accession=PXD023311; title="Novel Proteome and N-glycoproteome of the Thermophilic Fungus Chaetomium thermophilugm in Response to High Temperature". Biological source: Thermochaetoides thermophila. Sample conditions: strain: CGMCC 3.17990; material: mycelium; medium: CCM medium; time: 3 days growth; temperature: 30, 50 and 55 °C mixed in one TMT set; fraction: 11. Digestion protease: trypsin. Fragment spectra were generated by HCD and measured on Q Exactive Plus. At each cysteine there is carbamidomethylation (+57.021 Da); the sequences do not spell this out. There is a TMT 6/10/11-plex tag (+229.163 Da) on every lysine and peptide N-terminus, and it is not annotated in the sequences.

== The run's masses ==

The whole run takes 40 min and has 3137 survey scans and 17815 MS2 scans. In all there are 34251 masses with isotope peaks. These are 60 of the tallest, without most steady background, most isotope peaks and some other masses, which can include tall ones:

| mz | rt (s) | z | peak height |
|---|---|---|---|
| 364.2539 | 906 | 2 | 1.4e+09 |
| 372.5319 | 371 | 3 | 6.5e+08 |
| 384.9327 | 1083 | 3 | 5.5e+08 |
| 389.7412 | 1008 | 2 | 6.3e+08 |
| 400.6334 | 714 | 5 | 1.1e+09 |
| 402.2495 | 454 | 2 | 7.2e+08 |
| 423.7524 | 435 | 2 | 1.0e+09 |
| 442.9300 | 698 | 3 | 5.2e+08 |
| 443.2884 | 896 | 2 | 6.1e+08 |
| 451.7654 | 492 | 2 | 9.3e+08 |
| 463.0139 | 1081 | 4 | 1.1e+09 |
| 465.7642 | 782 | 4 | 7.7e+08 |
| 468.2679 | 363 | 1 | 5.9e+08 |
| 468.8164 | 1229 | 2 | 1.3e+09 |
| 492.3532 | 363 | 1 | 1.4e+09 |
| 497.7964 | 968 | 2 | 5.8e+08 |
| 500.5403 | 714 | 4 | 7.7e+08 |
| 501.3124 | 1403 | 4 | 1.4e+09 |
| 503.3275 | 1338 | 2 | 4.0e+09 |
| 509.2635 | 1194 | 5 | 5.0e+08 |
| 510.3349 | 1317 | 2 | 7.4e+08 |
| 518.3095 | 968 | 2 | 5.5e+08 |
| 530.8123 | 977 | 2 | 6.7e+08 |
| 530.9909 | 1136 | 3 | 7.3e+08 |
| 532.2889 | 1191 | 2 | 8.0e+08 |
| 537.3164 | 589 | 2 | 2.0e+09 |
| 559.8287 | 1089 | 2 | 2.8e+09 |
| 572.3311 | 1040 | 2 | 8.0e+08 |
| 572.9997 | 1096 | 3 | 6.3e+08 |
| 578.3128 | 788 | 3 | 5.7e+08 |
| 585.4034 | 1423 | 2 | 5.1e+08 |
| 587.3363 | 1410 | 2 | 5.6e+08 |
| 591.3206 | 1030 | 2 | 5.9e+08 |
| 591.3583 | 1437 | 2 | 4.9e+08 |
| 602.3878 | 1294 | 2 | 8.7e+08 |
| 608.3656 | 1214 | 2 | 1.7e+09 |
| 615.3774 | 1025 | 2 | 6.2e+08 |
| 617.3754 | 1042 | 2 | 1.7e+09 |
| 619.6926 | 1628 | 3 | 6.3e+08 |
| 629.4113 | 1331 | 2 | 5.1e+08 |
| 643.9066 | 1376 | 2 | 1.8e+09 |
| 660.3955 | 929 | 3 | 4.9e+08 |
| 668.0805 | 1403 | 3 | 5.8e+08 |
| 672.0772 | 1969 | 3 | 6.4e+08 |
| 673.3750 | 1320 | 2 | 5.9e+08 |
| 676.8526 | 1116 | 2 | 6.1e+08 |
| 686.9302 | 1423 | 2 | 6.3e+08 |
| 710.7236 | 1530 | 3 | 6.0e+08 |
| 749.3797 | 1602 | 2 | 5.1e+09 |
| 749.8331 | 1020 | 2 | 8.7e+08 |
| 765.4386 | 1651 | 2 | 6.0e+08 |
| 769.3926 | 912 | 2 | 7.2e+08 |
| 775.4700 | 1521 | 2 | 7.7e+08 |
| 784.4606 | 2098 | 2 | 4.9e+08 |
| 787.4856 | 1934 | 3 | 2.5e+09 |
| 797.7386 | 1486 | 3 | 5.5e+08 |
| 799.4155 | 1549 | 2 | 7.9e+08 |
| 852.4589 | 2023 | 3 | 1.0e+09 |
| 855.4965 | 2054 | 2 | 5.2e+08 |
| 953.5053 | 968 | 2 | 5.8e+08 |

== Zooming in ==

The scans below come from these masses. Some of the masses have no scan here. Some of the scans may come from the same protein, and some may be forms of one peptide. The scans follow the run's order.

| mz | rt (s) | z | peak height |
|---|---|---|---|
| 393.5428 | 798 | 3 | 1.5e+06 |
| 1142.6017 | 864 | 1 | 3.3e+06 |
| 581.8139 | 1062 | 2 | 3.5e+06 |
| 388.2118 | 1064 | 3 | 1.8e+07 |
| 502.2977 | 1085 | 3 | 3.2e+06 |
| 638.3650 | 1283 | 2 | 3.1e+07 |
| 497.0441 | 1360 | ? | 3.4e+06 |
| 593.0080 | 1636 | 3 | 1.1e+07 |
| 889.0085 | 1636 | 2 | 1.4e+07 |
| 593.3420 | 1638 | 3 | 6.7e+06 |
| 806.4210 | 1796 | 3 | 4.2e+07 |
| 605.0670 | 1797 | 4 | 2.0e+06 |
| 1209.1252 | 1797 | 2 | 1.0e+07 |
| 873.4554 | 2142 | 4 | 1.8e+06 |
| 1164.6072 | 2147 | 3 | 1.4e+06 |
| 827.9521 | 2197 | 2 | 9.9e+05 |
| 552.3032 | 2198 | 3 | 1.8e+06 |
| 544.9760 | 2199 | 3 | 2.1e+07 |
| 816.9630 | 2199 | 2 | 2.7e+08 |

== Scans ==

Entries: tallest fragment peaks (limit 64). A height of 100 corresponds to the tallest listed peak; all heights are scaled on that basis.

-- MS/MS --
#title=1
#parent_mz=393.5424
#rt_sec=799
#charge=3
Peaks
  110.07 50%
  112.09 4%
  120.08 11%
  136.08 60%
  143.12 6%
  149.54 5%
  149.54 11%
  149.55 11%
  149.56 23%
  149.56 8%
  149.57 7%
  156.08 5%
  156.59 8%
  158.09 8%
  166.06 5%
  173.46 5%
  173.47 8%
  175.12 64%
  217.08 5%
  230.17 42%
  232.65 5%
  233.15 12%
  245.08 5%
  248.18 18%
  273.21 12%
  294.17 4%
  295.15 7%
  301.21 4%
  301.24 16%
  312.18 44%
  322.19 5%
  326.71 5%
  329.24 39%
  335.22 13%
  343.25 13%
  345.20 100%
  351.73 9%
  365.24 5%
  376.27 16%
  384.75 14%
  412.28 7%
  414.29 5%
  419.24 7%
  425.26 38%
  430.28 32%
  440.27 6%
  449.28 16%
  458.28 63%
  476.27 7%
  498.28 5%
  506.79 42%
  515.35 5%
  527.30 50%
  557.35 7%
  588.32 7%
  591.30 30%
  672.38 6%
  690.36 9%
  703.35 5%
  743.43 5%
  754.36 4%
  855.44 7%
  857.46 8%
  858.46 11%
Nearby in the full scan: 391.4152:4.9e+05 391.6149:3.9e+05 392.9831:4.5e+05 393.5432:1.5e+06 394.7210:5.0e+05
Assignments: y1+ at 175.12 | immonium Y at 136.08 | b3-CH4SO+ at 527.30 | immonium H at 110.07 | y2+ at 312.18 | whole tag at 230.17 | b1+ at 329.24 | y3+ at 425.26 | b3+ at 591.30 | a1+ at 301.24 | b4-CH4SO+ at 690.36 | y1-NH3+ at 158.09 | y2++ at 156.59 | y2-NH3+ at 295.15 | b2+ at 476.27 | y4+ at 588.32 | b2-CH4SO+ at 412.28 | y5+ at 703.35 | y2-H2O+ at 294.17 | immonium R-NH3 at 112.09 | b4+ at 754.36
Best hit: VM[Oxidation]DYIHR (99%)
Source protein: Clathrin heavy chain (CTHT_0072960, G0SHQ1, Chaetomium thermophilum)

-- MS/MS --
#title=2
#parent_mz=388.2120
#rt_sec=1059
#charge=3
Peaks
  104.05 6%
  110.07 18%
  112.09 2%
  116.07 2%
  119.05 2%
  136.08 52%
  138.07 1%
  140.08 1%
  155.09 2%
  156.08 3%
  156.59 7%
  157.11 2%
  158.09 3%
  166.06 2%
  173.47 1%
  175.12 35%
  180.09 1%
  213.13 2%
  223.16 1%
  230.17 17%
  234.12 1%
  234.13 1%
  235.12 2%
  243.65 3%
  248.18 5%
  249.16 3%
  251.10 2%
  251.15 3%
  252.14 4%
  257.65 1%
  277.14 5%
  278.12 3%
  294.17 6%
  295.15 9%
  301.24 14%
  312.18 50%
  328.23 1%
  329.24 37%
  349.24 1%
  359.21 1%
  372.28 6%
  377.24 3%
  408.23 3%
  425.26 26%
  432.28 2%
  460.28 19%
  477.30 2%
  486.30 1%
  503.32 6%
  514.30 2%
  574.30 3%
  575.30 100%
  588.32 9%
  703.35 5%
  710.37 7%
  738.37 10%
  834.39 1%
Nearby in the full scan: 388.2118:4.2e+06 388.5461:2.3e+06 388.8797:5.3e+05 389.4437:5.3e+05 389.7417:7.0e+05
Compared with scan 1, this peptide measures about 15.99 Da lighter. Recurring here: scan 1's b1+, y1+, y2+, y2++, y3+, y4+ and y5+. Moved by the same mass: scan 1's b2+ to 460.28, b3+ to 575.30, b4+ to 738.37.
Assignments: b3+ at 575.30 | immonium Y at 136.08 | y2+ at 312.18 | b1+ at 329.24 | y1+ at 175.12 | y3+ at 425.26 | b2+ at 460.28 | immonium H at 110.07 | whole tag at 230.17 | a1+ at 301.24 | b4+ at 738.37 | y4+ at 588.32 | y2-NH3+ at 295.15 | y2++ at 156.59 | a4+ at 710.37 | y2-H2O+ at 294.17 | immonium M at 104.05 | y5+ at 703.35 | internal-IH at 251.15 | y1-NH3+ at 158.09 | y3-NH3+ at 408.23 | a2+ at 432.28 | y1-H2O+ at 157.11 | immonium R-NH3 at 112.09 | y3++ at 213.13 | y6+ at 834.39 | internal-IH-CO at 223.16
Best hit: VMDYIHR (99%)
Source protein: Clathrin heavy chain (CTHT_0072960, G0SHQ1, Chaetomium thermophilum)

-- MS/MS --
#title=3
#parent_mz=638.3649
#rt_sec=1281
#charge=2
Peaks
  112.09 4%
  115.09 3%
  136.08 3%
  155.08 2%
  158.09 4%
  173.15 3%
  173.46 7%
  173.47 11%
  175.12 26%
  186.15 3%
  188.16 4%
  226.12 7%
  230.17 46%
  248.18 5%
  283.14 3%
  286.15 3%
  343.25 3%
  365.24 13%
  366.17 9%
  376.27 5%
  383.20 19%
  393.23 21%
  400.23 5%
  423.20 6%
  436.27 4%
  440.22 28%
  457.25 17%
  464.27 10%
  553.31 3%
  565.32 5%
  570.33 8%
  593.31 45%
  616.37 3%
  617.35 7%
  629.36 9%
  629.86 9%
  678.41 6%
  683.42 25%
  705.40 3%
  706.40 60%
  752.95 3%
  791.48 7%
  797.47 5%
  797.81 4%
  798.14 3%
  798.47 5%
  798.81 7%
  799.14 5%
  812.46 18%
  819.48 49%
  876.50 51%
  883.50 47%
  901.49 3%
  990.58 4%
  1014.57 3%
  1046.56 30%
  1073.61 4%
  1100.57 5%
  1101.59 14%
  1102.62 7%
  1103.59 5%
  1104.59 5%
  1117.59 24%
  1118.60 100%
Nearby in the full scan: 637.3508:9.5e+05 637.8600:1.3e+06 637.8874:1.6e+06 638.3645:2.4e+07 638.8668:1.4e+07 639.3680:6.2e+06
Assignments: b4+ at 706.40 | b6+ at 876.50 | b5+ at 819.48 | y8+ at 883.50 | whole tag at 230.17 | b3+ at 593.31 | y4-NH3+ at 440.22 | y1+ at 175.12 | y6+ at 683.42 | b1+ at 393.23 | y3-NH3+ at 383.20 | y7+ at 812.46 | y4+ at 457.25 | a1+ at 365.24 | b2+ at 464.27 | p-NH3++ at 629.86 | p-H2O++ at 629.36 | y5+ at 570.33 | internal-PQ at 226.12 | a5+ at 791.48 | a4+ at 678.41 | y3+ at 400.23 | a3+ at 565.32 | y1-NH3+ at 158.09 | a2+ at 436.27 | immonium R-NH3 at 112.09 | y5-NH3+ at 553.31 | y2-NH3+ at 286.15 | immonium Y at 136.08 | internal-GPQ at 283.14 | internal-GP at 155.08
Best hit: YAELLGPQR (99%)
Source protein: Clathrin heavy chain (CTHT_0072960, G0SHQ1, Chaetomium thermophilum)

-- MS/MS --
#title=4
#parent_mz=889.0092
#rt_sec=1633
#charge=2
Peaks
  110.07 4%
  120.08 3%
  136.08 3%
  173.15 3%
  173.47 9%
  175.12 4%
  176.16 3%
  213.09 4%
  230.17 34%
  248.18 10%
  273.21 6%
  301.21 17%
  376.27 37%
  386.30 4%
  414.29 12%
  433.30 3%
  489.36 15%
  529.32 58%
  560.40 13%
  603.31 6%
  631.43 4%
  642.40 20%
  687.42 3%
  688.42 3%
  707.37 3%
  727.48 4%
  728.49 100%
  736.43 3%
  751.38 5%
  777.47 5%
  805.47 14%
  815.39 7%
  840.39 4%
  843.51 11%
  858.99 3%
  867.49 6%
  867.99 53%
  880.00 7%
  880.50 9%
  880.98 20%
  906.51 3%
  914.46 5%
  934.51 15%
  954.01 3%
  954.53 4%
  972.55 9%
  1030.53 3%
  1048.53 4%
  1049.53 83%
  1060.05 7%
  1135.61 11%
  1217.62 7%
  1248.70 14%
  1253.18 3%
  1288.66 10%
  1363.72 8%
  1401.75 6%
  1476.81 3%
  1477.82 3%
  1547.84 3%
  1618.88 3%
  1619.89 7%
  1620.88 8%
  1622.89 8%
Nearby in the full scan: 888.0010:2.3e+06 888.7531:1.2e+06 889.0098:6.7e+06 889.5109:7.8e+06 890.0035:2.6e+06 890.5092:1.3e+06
Assignments: y5+ at 728.49 | b7+ at 1049.53 | b3+ at 529.32 | y1+ at 376.27 | whole tag at 230.17 | b4+ at 642.40 | b1+ at 301.21 | y2+ at 489.36 | b6+ at 934.51 | b5+ at 805.47 | y9+ at 1248.70 | y3+ at 560.40 | b2+ at 414.29 | y8+ at 1135.61 | y6+ at 843.51 | b10+ at 1288.66 | y7+ at 972.55 | p-NH3++ at 880.50 | y10+ at 1363.72 | b9+ at 1217.62 | p-H2O++ at 880.00 | a1+ at 273.21 | b11+ at 1401.75 | a5+ at 777.47 | y4+ at 631.43 | internal-DP at 213.09 | a2+ at 386.30 | y11+ isotope at 1477.82 | immonium Y at 136.08 | y11+ at 1476.81 | a6+ at 906.51
Best hit: ALDLYEDPAAIK (99%)
Source protein: Clathrin heavy chain (CTHT_0072960, G0SHQ1, Chaetomium thermophilum)

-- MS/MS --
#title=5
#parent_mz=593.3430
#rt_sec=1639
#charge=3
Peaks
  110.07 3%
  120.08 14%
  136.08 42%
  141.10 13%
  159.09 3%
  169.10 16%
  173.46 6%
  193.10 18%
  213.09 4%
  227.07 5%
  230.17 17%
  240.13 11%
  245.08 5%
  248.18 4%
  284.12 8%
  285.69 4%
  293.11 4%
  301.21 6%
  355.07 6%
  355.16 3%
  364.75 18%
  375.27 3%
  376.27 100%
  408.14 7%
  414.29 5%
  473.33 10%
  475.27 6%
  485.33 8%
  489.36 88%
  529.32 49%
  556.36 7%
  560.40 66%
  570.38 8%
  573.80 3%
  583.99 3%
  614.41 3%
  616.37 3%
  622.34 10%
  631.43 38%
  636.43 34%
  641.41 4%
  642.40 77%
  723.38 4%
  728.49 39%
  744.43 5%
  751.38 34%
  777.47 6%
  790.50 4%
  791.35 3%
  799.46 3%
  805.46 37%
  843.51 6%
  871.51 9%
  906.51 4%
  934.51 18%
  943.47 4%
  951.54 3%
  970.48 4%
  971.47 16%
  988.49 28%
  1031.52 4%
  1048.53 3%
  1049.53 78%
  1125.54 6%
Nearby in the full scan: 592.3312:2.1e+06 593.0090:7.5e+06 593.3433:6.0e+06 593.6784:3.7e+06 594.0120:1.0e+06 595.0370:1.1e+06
Assignments: y1+ at 376.27 | y2+ at 489.36 | b7+ at 1049.53 | b4+ at 642.40 | y3+ at 560.40 | b3+ at 529.32 | immonium Y at 136.08 | y5+ at 728.49 | y4+ at 631.43 | b5+ at 805.46 | y5++ at 364.75 | b6+ at 934.51 | whole tag at 230.17 | internal-PA at 169.10 | internal-PA-CO at 141.10 | internal-PAA at 240.13 | internal-DPA at 284.12 | internal-YED at 408.14 | b1+ at 301.21 | a5+ at 777.47 | y6+ at 843.51 | b2+ at 414.29 | internal-ED at 245.08 | internal-ED-H2O at 227.07 | a6+ at 906.51 | internal-DP at 213.09 | internal-YE at 293.11 | b7-H2O+ at 1031.52 | y4-NH3+ at 614.41 | internal-DPAA at 355.16
Best hit: ALDLYEDPAAIK with an M+1 precursor (99%)
Source protein: Clathrin heavy chain (CTHT_0072960, G0SHQ1, Chaetomium thermophilum)

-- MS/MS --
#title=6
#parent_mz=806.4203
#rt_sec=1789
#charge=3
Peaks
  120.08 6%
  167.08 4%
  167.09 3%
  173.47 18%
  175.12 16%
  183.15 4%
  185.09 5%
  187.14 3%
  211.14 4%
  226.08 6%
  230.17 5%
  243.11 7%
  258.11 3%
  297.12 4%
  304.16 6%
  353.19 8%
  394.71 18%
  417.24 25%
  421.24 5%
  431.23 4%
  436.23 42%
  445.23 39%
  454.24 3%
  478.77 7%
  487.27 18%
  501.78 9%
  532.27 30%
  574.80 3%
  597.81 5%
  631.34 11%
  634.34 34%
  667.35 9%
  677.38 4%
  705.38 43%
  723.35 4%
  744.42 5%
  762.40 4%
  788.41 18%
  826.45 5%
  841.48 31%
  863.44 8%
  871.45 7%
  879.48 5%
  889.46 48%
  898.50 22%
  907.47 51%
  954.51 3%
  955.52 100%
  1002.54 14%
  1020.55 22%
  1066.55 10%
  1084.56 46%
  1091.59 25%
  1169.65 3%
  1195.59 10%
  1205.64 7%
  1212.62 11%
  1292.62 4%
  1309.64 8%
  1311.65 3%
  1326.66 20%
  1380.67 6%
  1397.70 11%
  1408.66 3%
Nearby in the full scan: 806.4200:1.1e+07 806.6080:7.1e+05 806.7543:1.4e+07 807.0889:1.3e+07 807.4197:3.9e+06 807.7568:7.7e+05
Assignments: y9+ at 955.52 | b7+ at 907.47 | b7-H2O+ at 889.46 | y10+ at 1084.56 | b5+ at 705.38 | b4+ at 634.34 | y7+ at 841.48 | y4+ at 532.27 | b9+ at 1091.59 | y3+ at 417.24 | b8+ at 1020.55 | y8+ at 898.50 | y12+ at 1326.66 | b6-H2O+ at 788.41 | b3+ at 487.27 | y1+ at 175.12 | b8-H2O+ at 1002.54 | y5+ at 631.34 | y13+ at 1397.70 | y11+ at 1212.62 | y11-NH3+ at 1195.59 | y10-H2O+ at 1066.55 | y12-NH3+ at 1309.64 | b10+ at 1205.64 | internal-NQ at 243.11 | y13-NH3+ at 1380.67 | immonium F at 120.08 | y2+ at 304.16 | whole tag at 230.17 | y6+ at 744.42 | y7++ at 421.24 | a7+ at 879.48 | y11-H2O++ at 597.81 | internal-PL-CO at 183.15 | internal-PL at 211.14 | a5+ at 677.38 | internal-QE at 258.11
Best hit: GAEFATTLANQEGGPLVDLER (99%)
Source protein: Clathrin heavy chain (CTHT_0072960, G0SHQ1, Chaetomium thermophilum)

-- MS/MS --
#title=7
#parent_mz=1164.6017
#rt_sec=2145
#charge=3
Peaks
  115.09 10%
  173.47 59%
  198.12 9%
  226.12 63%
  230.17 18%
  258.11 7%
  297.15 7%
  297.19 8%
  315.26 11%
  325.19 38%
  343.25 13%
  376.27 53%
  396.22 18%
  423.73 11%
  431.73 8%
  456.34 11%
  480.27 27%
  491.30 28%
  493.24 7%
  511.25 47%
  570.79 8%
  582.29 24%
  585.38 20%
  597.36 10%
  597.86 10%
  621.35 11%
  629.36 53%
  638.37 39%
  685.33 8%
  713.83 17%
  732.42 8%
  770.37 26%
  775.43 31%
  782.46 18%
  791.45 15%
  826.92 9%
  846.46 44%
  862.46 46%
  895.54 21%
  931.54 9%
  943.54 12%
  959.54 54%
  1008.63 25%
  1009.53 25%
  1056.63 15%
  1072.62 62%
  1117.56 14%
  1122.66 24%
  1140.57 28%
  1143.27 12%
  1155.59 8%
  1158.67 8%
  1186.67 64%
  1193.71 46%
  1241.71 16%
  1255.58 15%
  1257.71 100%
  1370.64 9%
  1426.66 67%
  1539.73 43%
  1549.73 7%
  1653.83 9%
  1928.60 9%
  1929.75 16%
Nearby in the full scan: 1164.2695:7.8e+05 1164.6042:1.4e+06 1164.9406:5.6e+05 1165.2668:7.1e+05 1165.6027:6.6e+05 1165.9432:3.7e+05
Assignments: b9+ at 1257.71 | y10+ at 1426.66 | b8+ at 1186.67 | internal-PQ at 226.12 | b7+ at 1072.62 | b6+ at 959.54 | y1+ at 376.27 | internal-PQVAD at 511.25 | y5+ at 862.46 | b9-CH4SO+ at 1193.71 | b5+ at 846.46 | y11+ at 1539.73 | y3+ at 638.37 | internal-PQV at 325.19 | y4+ at 775.43 | y2+ at 491.30 | y7+ at 1140.57 | y11++ at 770.37 | b7-CH4SO+ at 1008.63 | y6+ at 1009.53 | internal-PQVADA at 582.29 | b8-CH4SO+ at 1122.66 | b6-CH4SO+ at 895.54 | b3+ at 585.38 | whole tag at 230.17 | b5-CH4SO+ at 782.46 | internal-INAP at 396.22 | y10++ at 713.83 | y8+ at 1255.58 | y18++ at 1117.56 | b1+ at 343.25 | b2+ at 456.34 | a1+ at 315.26 | internal-PQ-CO at 198.12 | a6+ at 931.54 | y12++ at 826.92 | y9++ at 685.33 | y7++ at 570.79 | y5++ at 431.73 | b4+ at 732.42 | a8+ at 1158.67 | internal-APQ at 297.15 | internal-ADA at 258.11
Best hit: LLEM[Oxidation]NLINAPQVADAILGNDMFSHFDK with an M+1 precursor (99%)
Source protein: Clathrin heavy chain (CTHT_0072960, G0SHQ1, Chaetomium thermophilum)

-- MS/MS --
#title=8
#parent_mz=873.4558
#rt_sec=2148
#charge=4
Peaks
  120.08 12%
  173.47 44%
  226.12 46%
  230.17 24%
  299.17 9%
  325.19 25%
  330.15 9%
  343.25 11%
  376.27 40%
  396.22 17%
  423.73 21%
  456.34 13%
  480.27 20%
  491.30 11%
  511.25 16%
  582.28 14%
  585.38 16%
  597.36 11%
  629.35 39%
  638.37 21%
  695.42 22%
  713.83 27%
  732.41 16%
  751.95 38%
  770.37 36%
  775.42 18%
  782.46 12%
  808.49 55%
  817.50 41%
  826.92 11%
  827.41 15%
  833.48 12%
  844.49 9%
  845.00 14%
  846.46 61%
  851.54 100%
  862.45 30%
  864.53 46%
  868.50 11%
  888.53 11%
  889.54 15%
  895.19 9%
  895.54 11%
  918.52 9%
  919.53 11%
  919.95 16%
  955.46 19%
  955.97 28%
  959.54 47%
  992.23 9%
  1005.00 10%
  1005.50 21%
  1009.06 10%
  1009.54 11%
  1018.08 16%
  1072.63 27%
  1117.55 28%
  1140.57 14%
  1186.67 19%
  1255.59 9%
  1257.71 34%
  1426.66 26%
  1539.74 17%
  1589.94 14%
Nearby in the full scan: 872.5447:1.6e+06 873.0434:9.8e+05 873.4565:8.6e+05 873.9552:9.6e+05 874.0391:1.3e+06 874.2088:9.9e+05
Assignments: b5+ at 846.46 | b6+ at 959.54 | internal-PQ at 226.12 | y1+ at 376.27 | y11++ at 770.37 | b9+ at 1257.71 | y5+ at 862.45 | y15++ isotope at 955.97 | y18++ at 1117.55 | y10++ at 713.83 | b7+ at 1072.63 | y10+ at 1426.66 | internal-PQV at 325.19 | whole tag at 230.17 | y3+ at 638.37 | y16++ isotope at 1005.50 | b8+ at 1186.67 | y15++ at 955.46 | y4+ at 775.42 | internal-INAP at 396.22 | y11+ at 1539.74 | b3+ at 585.38 | internal-PQVAD at 511.25 | b4+ at 732.41 | y14++ at 919.95 | y12++ isotope at 827.41 | y7+ at 1140.57 | internal-PQVADA at 582.28 | b2+ at 456.34 | immonium F at 120.08 | b5-CH4SO+ at 782.46 | y2+ at 491.30 | y6+ at 1009.54 | y12++ at 826.92 | b1+ at 343.25 | b6-CH4SO+ at 895.54 | y16++ at 1005.00 | y8+ at 1255.59 | internal-INA at 299.17
Best hit: LLEM[Oxidation]NLINAPQVADAILGNDMFSHFDK (99%)
Source protein: Clathrin heavy chain (CTHT_0072960, G0SHQ1, Chaetomium thermophilum)

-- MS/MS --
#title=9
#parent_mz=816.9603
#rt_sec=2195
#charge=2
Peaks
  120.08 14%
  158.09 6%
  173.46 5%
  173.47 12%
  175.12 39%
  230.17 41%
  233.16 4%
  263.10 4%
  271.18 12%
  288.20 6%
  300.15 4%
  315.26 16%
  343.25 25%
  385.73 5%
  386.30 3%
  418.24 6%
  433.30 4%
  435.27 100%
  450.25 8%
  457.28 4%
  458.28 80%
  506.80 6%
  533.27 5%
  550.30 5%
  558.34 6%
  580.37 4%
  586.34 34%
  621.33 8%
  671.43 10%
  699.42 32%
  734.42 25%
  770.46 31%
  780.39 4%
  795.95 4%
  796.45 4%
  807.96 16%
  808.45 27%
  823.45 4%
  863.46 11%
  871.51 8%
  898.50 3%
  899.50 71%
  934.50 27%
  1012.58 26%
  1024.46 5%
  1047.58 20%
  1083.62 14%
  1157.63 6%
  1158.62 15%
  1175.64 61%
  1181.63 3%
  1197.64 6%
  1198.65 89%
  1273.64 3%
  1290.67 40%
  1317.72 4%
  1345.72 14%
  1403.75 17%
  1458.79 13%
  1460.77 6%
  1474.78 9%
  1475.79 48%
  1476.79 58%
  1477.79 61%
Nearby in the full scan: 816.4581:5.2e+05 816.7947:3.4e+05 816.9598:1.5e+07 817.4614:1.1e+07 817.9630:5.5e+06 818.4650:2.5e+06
Assignments: y3+ at 435.27 | b9+ at 1198.65 | b2+ at 458.28 | b6+ at 899.50 | y10+ at 1175.64 | whole tag at 230.17 | y11+ at 1290.67 | y1+ at 175.12 | b3+ at 586.34 | b4+ at 699.42 | b5+ at 770.46 | y8+ at 934.50 | p-NH3++ at 808.45 | b7+ at 1012.58 | b1+ at 343.25 | y6+ at 734.42 | y9+ at 1047.58 | p-H2O++ at 807.96 | a1+ at 315.26 | y10-NH3+ at 1158.62 | immonium F at 120.08 | b8+ at 1083.62 | b10+ at 1345.72 | b11+ at 1458.79 | y2-NH3+ at 271.18 | y7+ at 863.46 | a4+ at 671.43 | y5+ at 621.33 | a6+ at 871.51 | y3-NH3+ at 418.24 | y10-H2O+ at 1157.63 | y2+ at 288.20 | a3+ at 558.34 | y1-NH3+ at 158.09 | y4+ at 550.30 | y4-NH3+ at 533.27 | internal-LAD at 300.15 | a10+ at 1317.72 | internal-DF at 263.10 | b9-NH3+ at 1181.63 | y11-NH3+ at 1273.64
Best hit: LDQLAELADFLR (99%)
Source protein: Clathrin heavy chain (CTHT_0072960, G0SHQ1, Chaetomium thermophilum)

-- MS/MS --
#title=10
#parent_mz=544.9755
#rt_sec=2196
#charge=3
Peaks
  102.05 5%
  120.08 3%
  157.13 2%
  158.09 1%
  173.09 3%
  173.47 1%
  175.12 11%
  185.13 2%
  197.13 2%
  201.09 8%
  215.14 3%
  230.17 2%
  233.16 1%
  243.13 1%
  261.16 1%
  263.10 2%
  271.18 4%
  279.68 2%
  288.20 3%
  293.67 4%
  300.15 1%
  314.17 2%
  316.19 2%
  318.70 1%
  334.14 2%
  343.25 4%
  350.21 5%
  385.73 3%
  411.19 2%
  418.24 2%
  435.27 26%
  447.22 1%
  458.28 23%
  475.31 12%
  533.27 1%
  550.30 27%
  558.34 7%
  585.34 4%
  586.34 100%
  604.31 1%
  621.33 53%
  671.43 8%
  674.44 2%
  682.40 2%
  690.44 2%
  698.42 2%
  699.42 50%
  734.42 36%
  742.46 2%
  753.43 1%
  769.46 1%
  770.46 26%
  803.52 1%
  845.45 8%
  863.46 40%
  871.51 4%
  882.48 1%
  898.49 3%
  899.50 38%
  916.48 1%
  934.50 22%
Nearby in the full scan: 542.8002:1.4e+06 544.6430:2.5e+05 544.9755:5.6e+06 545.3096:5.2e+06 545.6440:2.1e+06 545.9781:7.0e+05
The same neutral mass as scan 9, in a different charge state and at about the same time. The peaks in common include that scan's y1+, y2+, y3+, y4+, y5+, y6+, y7+ and y8+.
Assignments: b3+ at 586.34 | y5+ at 621.33 | b4+ at 699.42 | y7+ at 863.46 | b6+ at 899.50 | y6+ at 734.42 | y4+ at 550.30 | y3+ at 435.27 | b5+ at 770.46 | b2+ at 458.28 | y8+ at 934.50 | y1+ at 175.12 | internal-AE at 201.09 | a4+ at 671.43 | y7-H2O+ at 845.45 | a3+ at 558.34 | immonium E at 102.05 | a6+ at 871.51 | b1+ at 343.25 | y2-NH3+ at 271.18 | y2+ at 288.20 | immonium F at 120.08 | internal-EL-CO at 215.14 | internal-AE-CO at 173.09 | internal-ADF at 334.14 | y3-NH3+ at 418.24 | internal-LA-CO at 157.13 | internal-LA at 185.13 | a5+ at 742.46 | b4-NH3+ at 682.40 | internal-LAE at 314.17 | internal-DF at 263.10 | whole tag at 230.17 | internal-LAD at 300.15 | y4-NH3+ at 533.27 | internal-FL-CO at 233.16 | y1-NH3+ at 158.09 | y5-NH3+ at 604.31 | y8-H2O+ at 916.48 | b5-NH3+ at 753.43 | internal-LADF at 447.22 | b6-NH3+ at 882.48 | internal-EL at 243.13 | internal-FL at 261.16
Best hit: LDQLAELADFLR (99%)
Source protein: Clathrin heavy chain (CTHT_0072960, G0SHQ1, Chaetomium thermophilum)

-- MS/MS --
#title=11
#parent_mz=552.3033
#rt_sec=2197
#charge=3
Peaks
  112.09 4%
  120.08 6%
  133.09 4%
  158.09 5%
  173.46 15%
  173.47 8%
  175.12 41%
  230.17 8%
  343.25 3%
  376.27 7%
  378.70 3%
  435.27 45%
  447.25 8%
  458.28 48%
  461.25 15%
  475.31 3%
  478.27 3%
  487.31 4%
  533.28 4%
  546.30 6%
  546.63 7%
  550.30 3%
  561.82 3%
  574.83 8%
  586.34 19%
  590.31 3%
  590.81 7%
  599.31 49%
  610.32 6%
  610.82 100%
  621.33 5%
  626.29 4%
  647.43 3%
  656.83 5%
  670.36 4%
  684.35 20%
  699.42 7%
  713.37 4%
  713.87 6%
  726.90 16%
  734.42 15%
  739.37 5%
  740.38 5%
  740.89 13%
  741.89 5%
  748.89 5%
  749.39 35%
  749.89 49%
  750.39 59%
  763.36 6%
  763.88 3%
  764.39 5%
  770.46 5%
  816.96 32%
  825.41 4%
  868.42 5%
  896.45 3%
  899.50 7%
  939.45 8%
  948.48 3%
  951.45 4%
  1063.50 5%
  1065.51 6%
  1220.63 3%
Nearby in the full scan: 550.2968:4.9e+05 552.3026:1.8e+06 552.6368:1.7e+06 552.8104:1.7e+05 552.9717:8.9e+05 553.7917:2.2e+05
Compared with scan 9, this peptide measures about 21.98 Da heavier. Recurring here: scan 9's b3+, b4+, b5+, y1+, y3+, y4+, y5+ and y6+. Shifted by that mass: scan 9's b9+ to 1220.63.
Assignments: y10++ at 599.31 | b2+ at 458.28 | y3+ at 435.27 | y1+ at 175.12 | b3+ at 586.34 | y6+ at 734.42 | y8-NH3+ at 939.45 | whole tag at 230.17 | y10-NH3++ at 590.81 | b4+ at 699.42 | p-NH3+++ at 546.63 | immonium F at 120.08 | p-H2O+++ at 546.30 | y11++ at 656.83 | y7-NH3+ at 868.42 | y5+ at 621.33 | y1-NH3+ at 158.09 | b5+ at 770.46 | immonium R-NH3 at 112.09 | y10-H2O++ at 590.31 | b1+ at 343.25 | b9+ at 1220.63 | y4+ at 550.30
Best hit: LDQLAELADFLR plus a sodium ion in place of a proton (+21.982 Da), site not determined (90%)
Source protein: Clathrin heavy chain (CTHT_0072960, G0SHQ1, Chaetomium thermophilum)

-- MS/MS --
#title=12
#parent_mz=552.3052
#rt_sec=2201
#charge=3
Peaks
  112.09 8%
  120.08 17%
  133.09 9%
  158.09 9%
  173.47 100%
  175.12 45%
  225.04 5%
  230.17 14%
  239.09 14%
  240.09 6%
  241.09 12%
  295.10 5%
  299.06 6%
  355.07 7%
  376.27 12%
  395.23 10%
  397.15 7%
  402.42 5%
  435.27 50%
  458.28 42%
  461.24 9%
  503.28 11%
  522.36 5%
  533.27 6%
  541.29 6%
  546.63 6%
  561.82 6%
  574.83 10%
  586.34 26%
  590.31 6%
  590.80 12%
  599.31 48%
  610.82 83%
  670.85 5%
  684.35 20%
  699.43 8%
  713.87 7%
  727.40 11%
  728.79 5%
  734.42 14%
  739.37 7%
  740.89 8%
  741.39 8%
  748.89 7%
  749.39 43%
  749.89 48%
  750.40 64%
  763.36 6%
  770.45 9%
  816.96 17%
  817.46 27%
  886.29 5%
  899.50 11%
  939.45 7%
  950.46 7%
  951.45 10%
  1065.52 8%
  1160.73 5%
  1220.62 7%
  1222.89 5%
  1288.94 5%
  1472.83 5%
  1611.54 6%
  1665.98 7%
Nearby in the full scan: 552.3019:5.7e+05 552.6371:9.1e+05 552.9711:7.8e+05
The same precursor as scan 11 and at about the same time. Recurring here: that scan's b3+, b4+, b5+, b9+, y1+, y3+, y6+ and y10++.
Assignments: y3+ at 435.27 | y10++ at 599.31 | y1+ at 175.12 | b2+ at 458.28 | b3+ at 586.34 | immonium F at 120.08 | whole tag at 230.17 | y6+ at 734.42 | y10-NH3++ at 590.80 | b5+ at 770.45 | y1-NH3+ at 158.09 | immonium R-NH3 at 112.09 | b4+ at 699.43 | y8-NH3+ at 939.45 | b9+ at 1220.62 | y10-H2O++ at 590.31 | y4-NH3+ at 533.27
Best hit: LDQLAELADFLR with a sodium ion in place of a proton (+21.982 Da) (unlocalised) (90%)
Source protein: Clathrin heavy chain (CTHT_0072960, G0SHQ1, Chaetomium thermophilum)

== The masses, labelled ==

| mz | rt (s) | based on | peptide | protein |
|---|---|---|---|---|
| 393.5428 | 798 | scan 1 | VM[Oxidation]DYIHR | Clathrin heavy chain (G0SHQ1) |
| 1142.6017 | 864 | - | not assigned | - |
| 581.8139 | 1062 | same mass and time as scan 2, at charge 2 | VMDYIHR | Clathrin heavy chain (G0SHQ1) |
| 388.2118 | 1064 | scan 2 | VMDYIHR | Clathrin heavy chain (G0SHQ1) |
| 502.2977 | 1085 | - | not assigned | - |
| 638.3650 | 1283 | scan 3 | YAELLGPQR | Clathrin heavy chain (G0SHQ1) |
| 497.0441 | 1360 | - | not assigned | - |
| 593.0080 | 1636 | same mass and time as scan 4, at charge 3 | ALDLYEDPAAIK | Clathrin heavy chain (G0SHQ1) |
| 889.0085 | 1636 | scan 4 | ALDLYEDPAAIK | Clathrin heavy chain (G0SHQ1) |
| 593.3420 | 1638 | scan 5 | ALDLYEDPAAIK with an M+1 precursor | Clathrin heavy chain (G0SHQ1) |
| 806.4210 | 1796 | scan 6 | GAEFATTLANQEGGPLVDLER | Clathrin heavy chain (G0SHQ1) |
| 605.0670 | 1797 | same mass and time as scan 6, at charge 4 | GAEFATTLANQEGGPLVDLER | Clathrin heavy chain (G0SHQ1) |
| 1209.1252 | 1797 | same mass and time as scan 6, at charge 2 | GAEFATTLANQEGGPLVDLER | Clathrin heavy chain (G0SHQ1) |
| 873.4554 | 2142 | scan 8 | LLEM[Oxidation]NLINAPQVADAILGNDMFSHFDK | Clathrin heavy chain (G0SHQ1) |
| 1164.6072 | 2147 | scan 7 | LLEM[Oxidation]NLINAPQVADAILGNDMFSHFDK with an M+1 precursor | Clathrin heavy chain (G0SHQ1) |
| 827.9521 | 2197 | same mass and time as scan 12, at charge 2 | LDQLAELADFLR plus a sodium ion in place of a proton (+21.982 Da), site not determined | Clathrin heavy chain (G0SHQ1) |
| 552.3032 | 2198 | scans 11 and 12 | LDQLAELADFLR with a sodium ion in place of a proton (+21.982 Da); the site is not settled | Clathrin heavy chain (G0SHQ1) |
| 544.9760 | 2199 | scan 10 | LDQLAELADFLR | Clathrin heavy chain (G0SHQ1) |
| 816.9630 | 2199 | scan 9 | LDQLAELADFLR | Clathrin heavy chain (G0SHQ1) |

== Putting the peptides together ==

- Scans 1, 2, 3, 4, 5, 6, 7, 8, 9, 10, 11 and 12: 6 peptides of Clathrin heavy chain (CTHT_0072960, G0SHQ1, Chaetomium thermophilum). These scans cover residues 532-552, 588-614, 630-641, 696-704, 1048-1054 and 1188-1199 of its 1682 residues.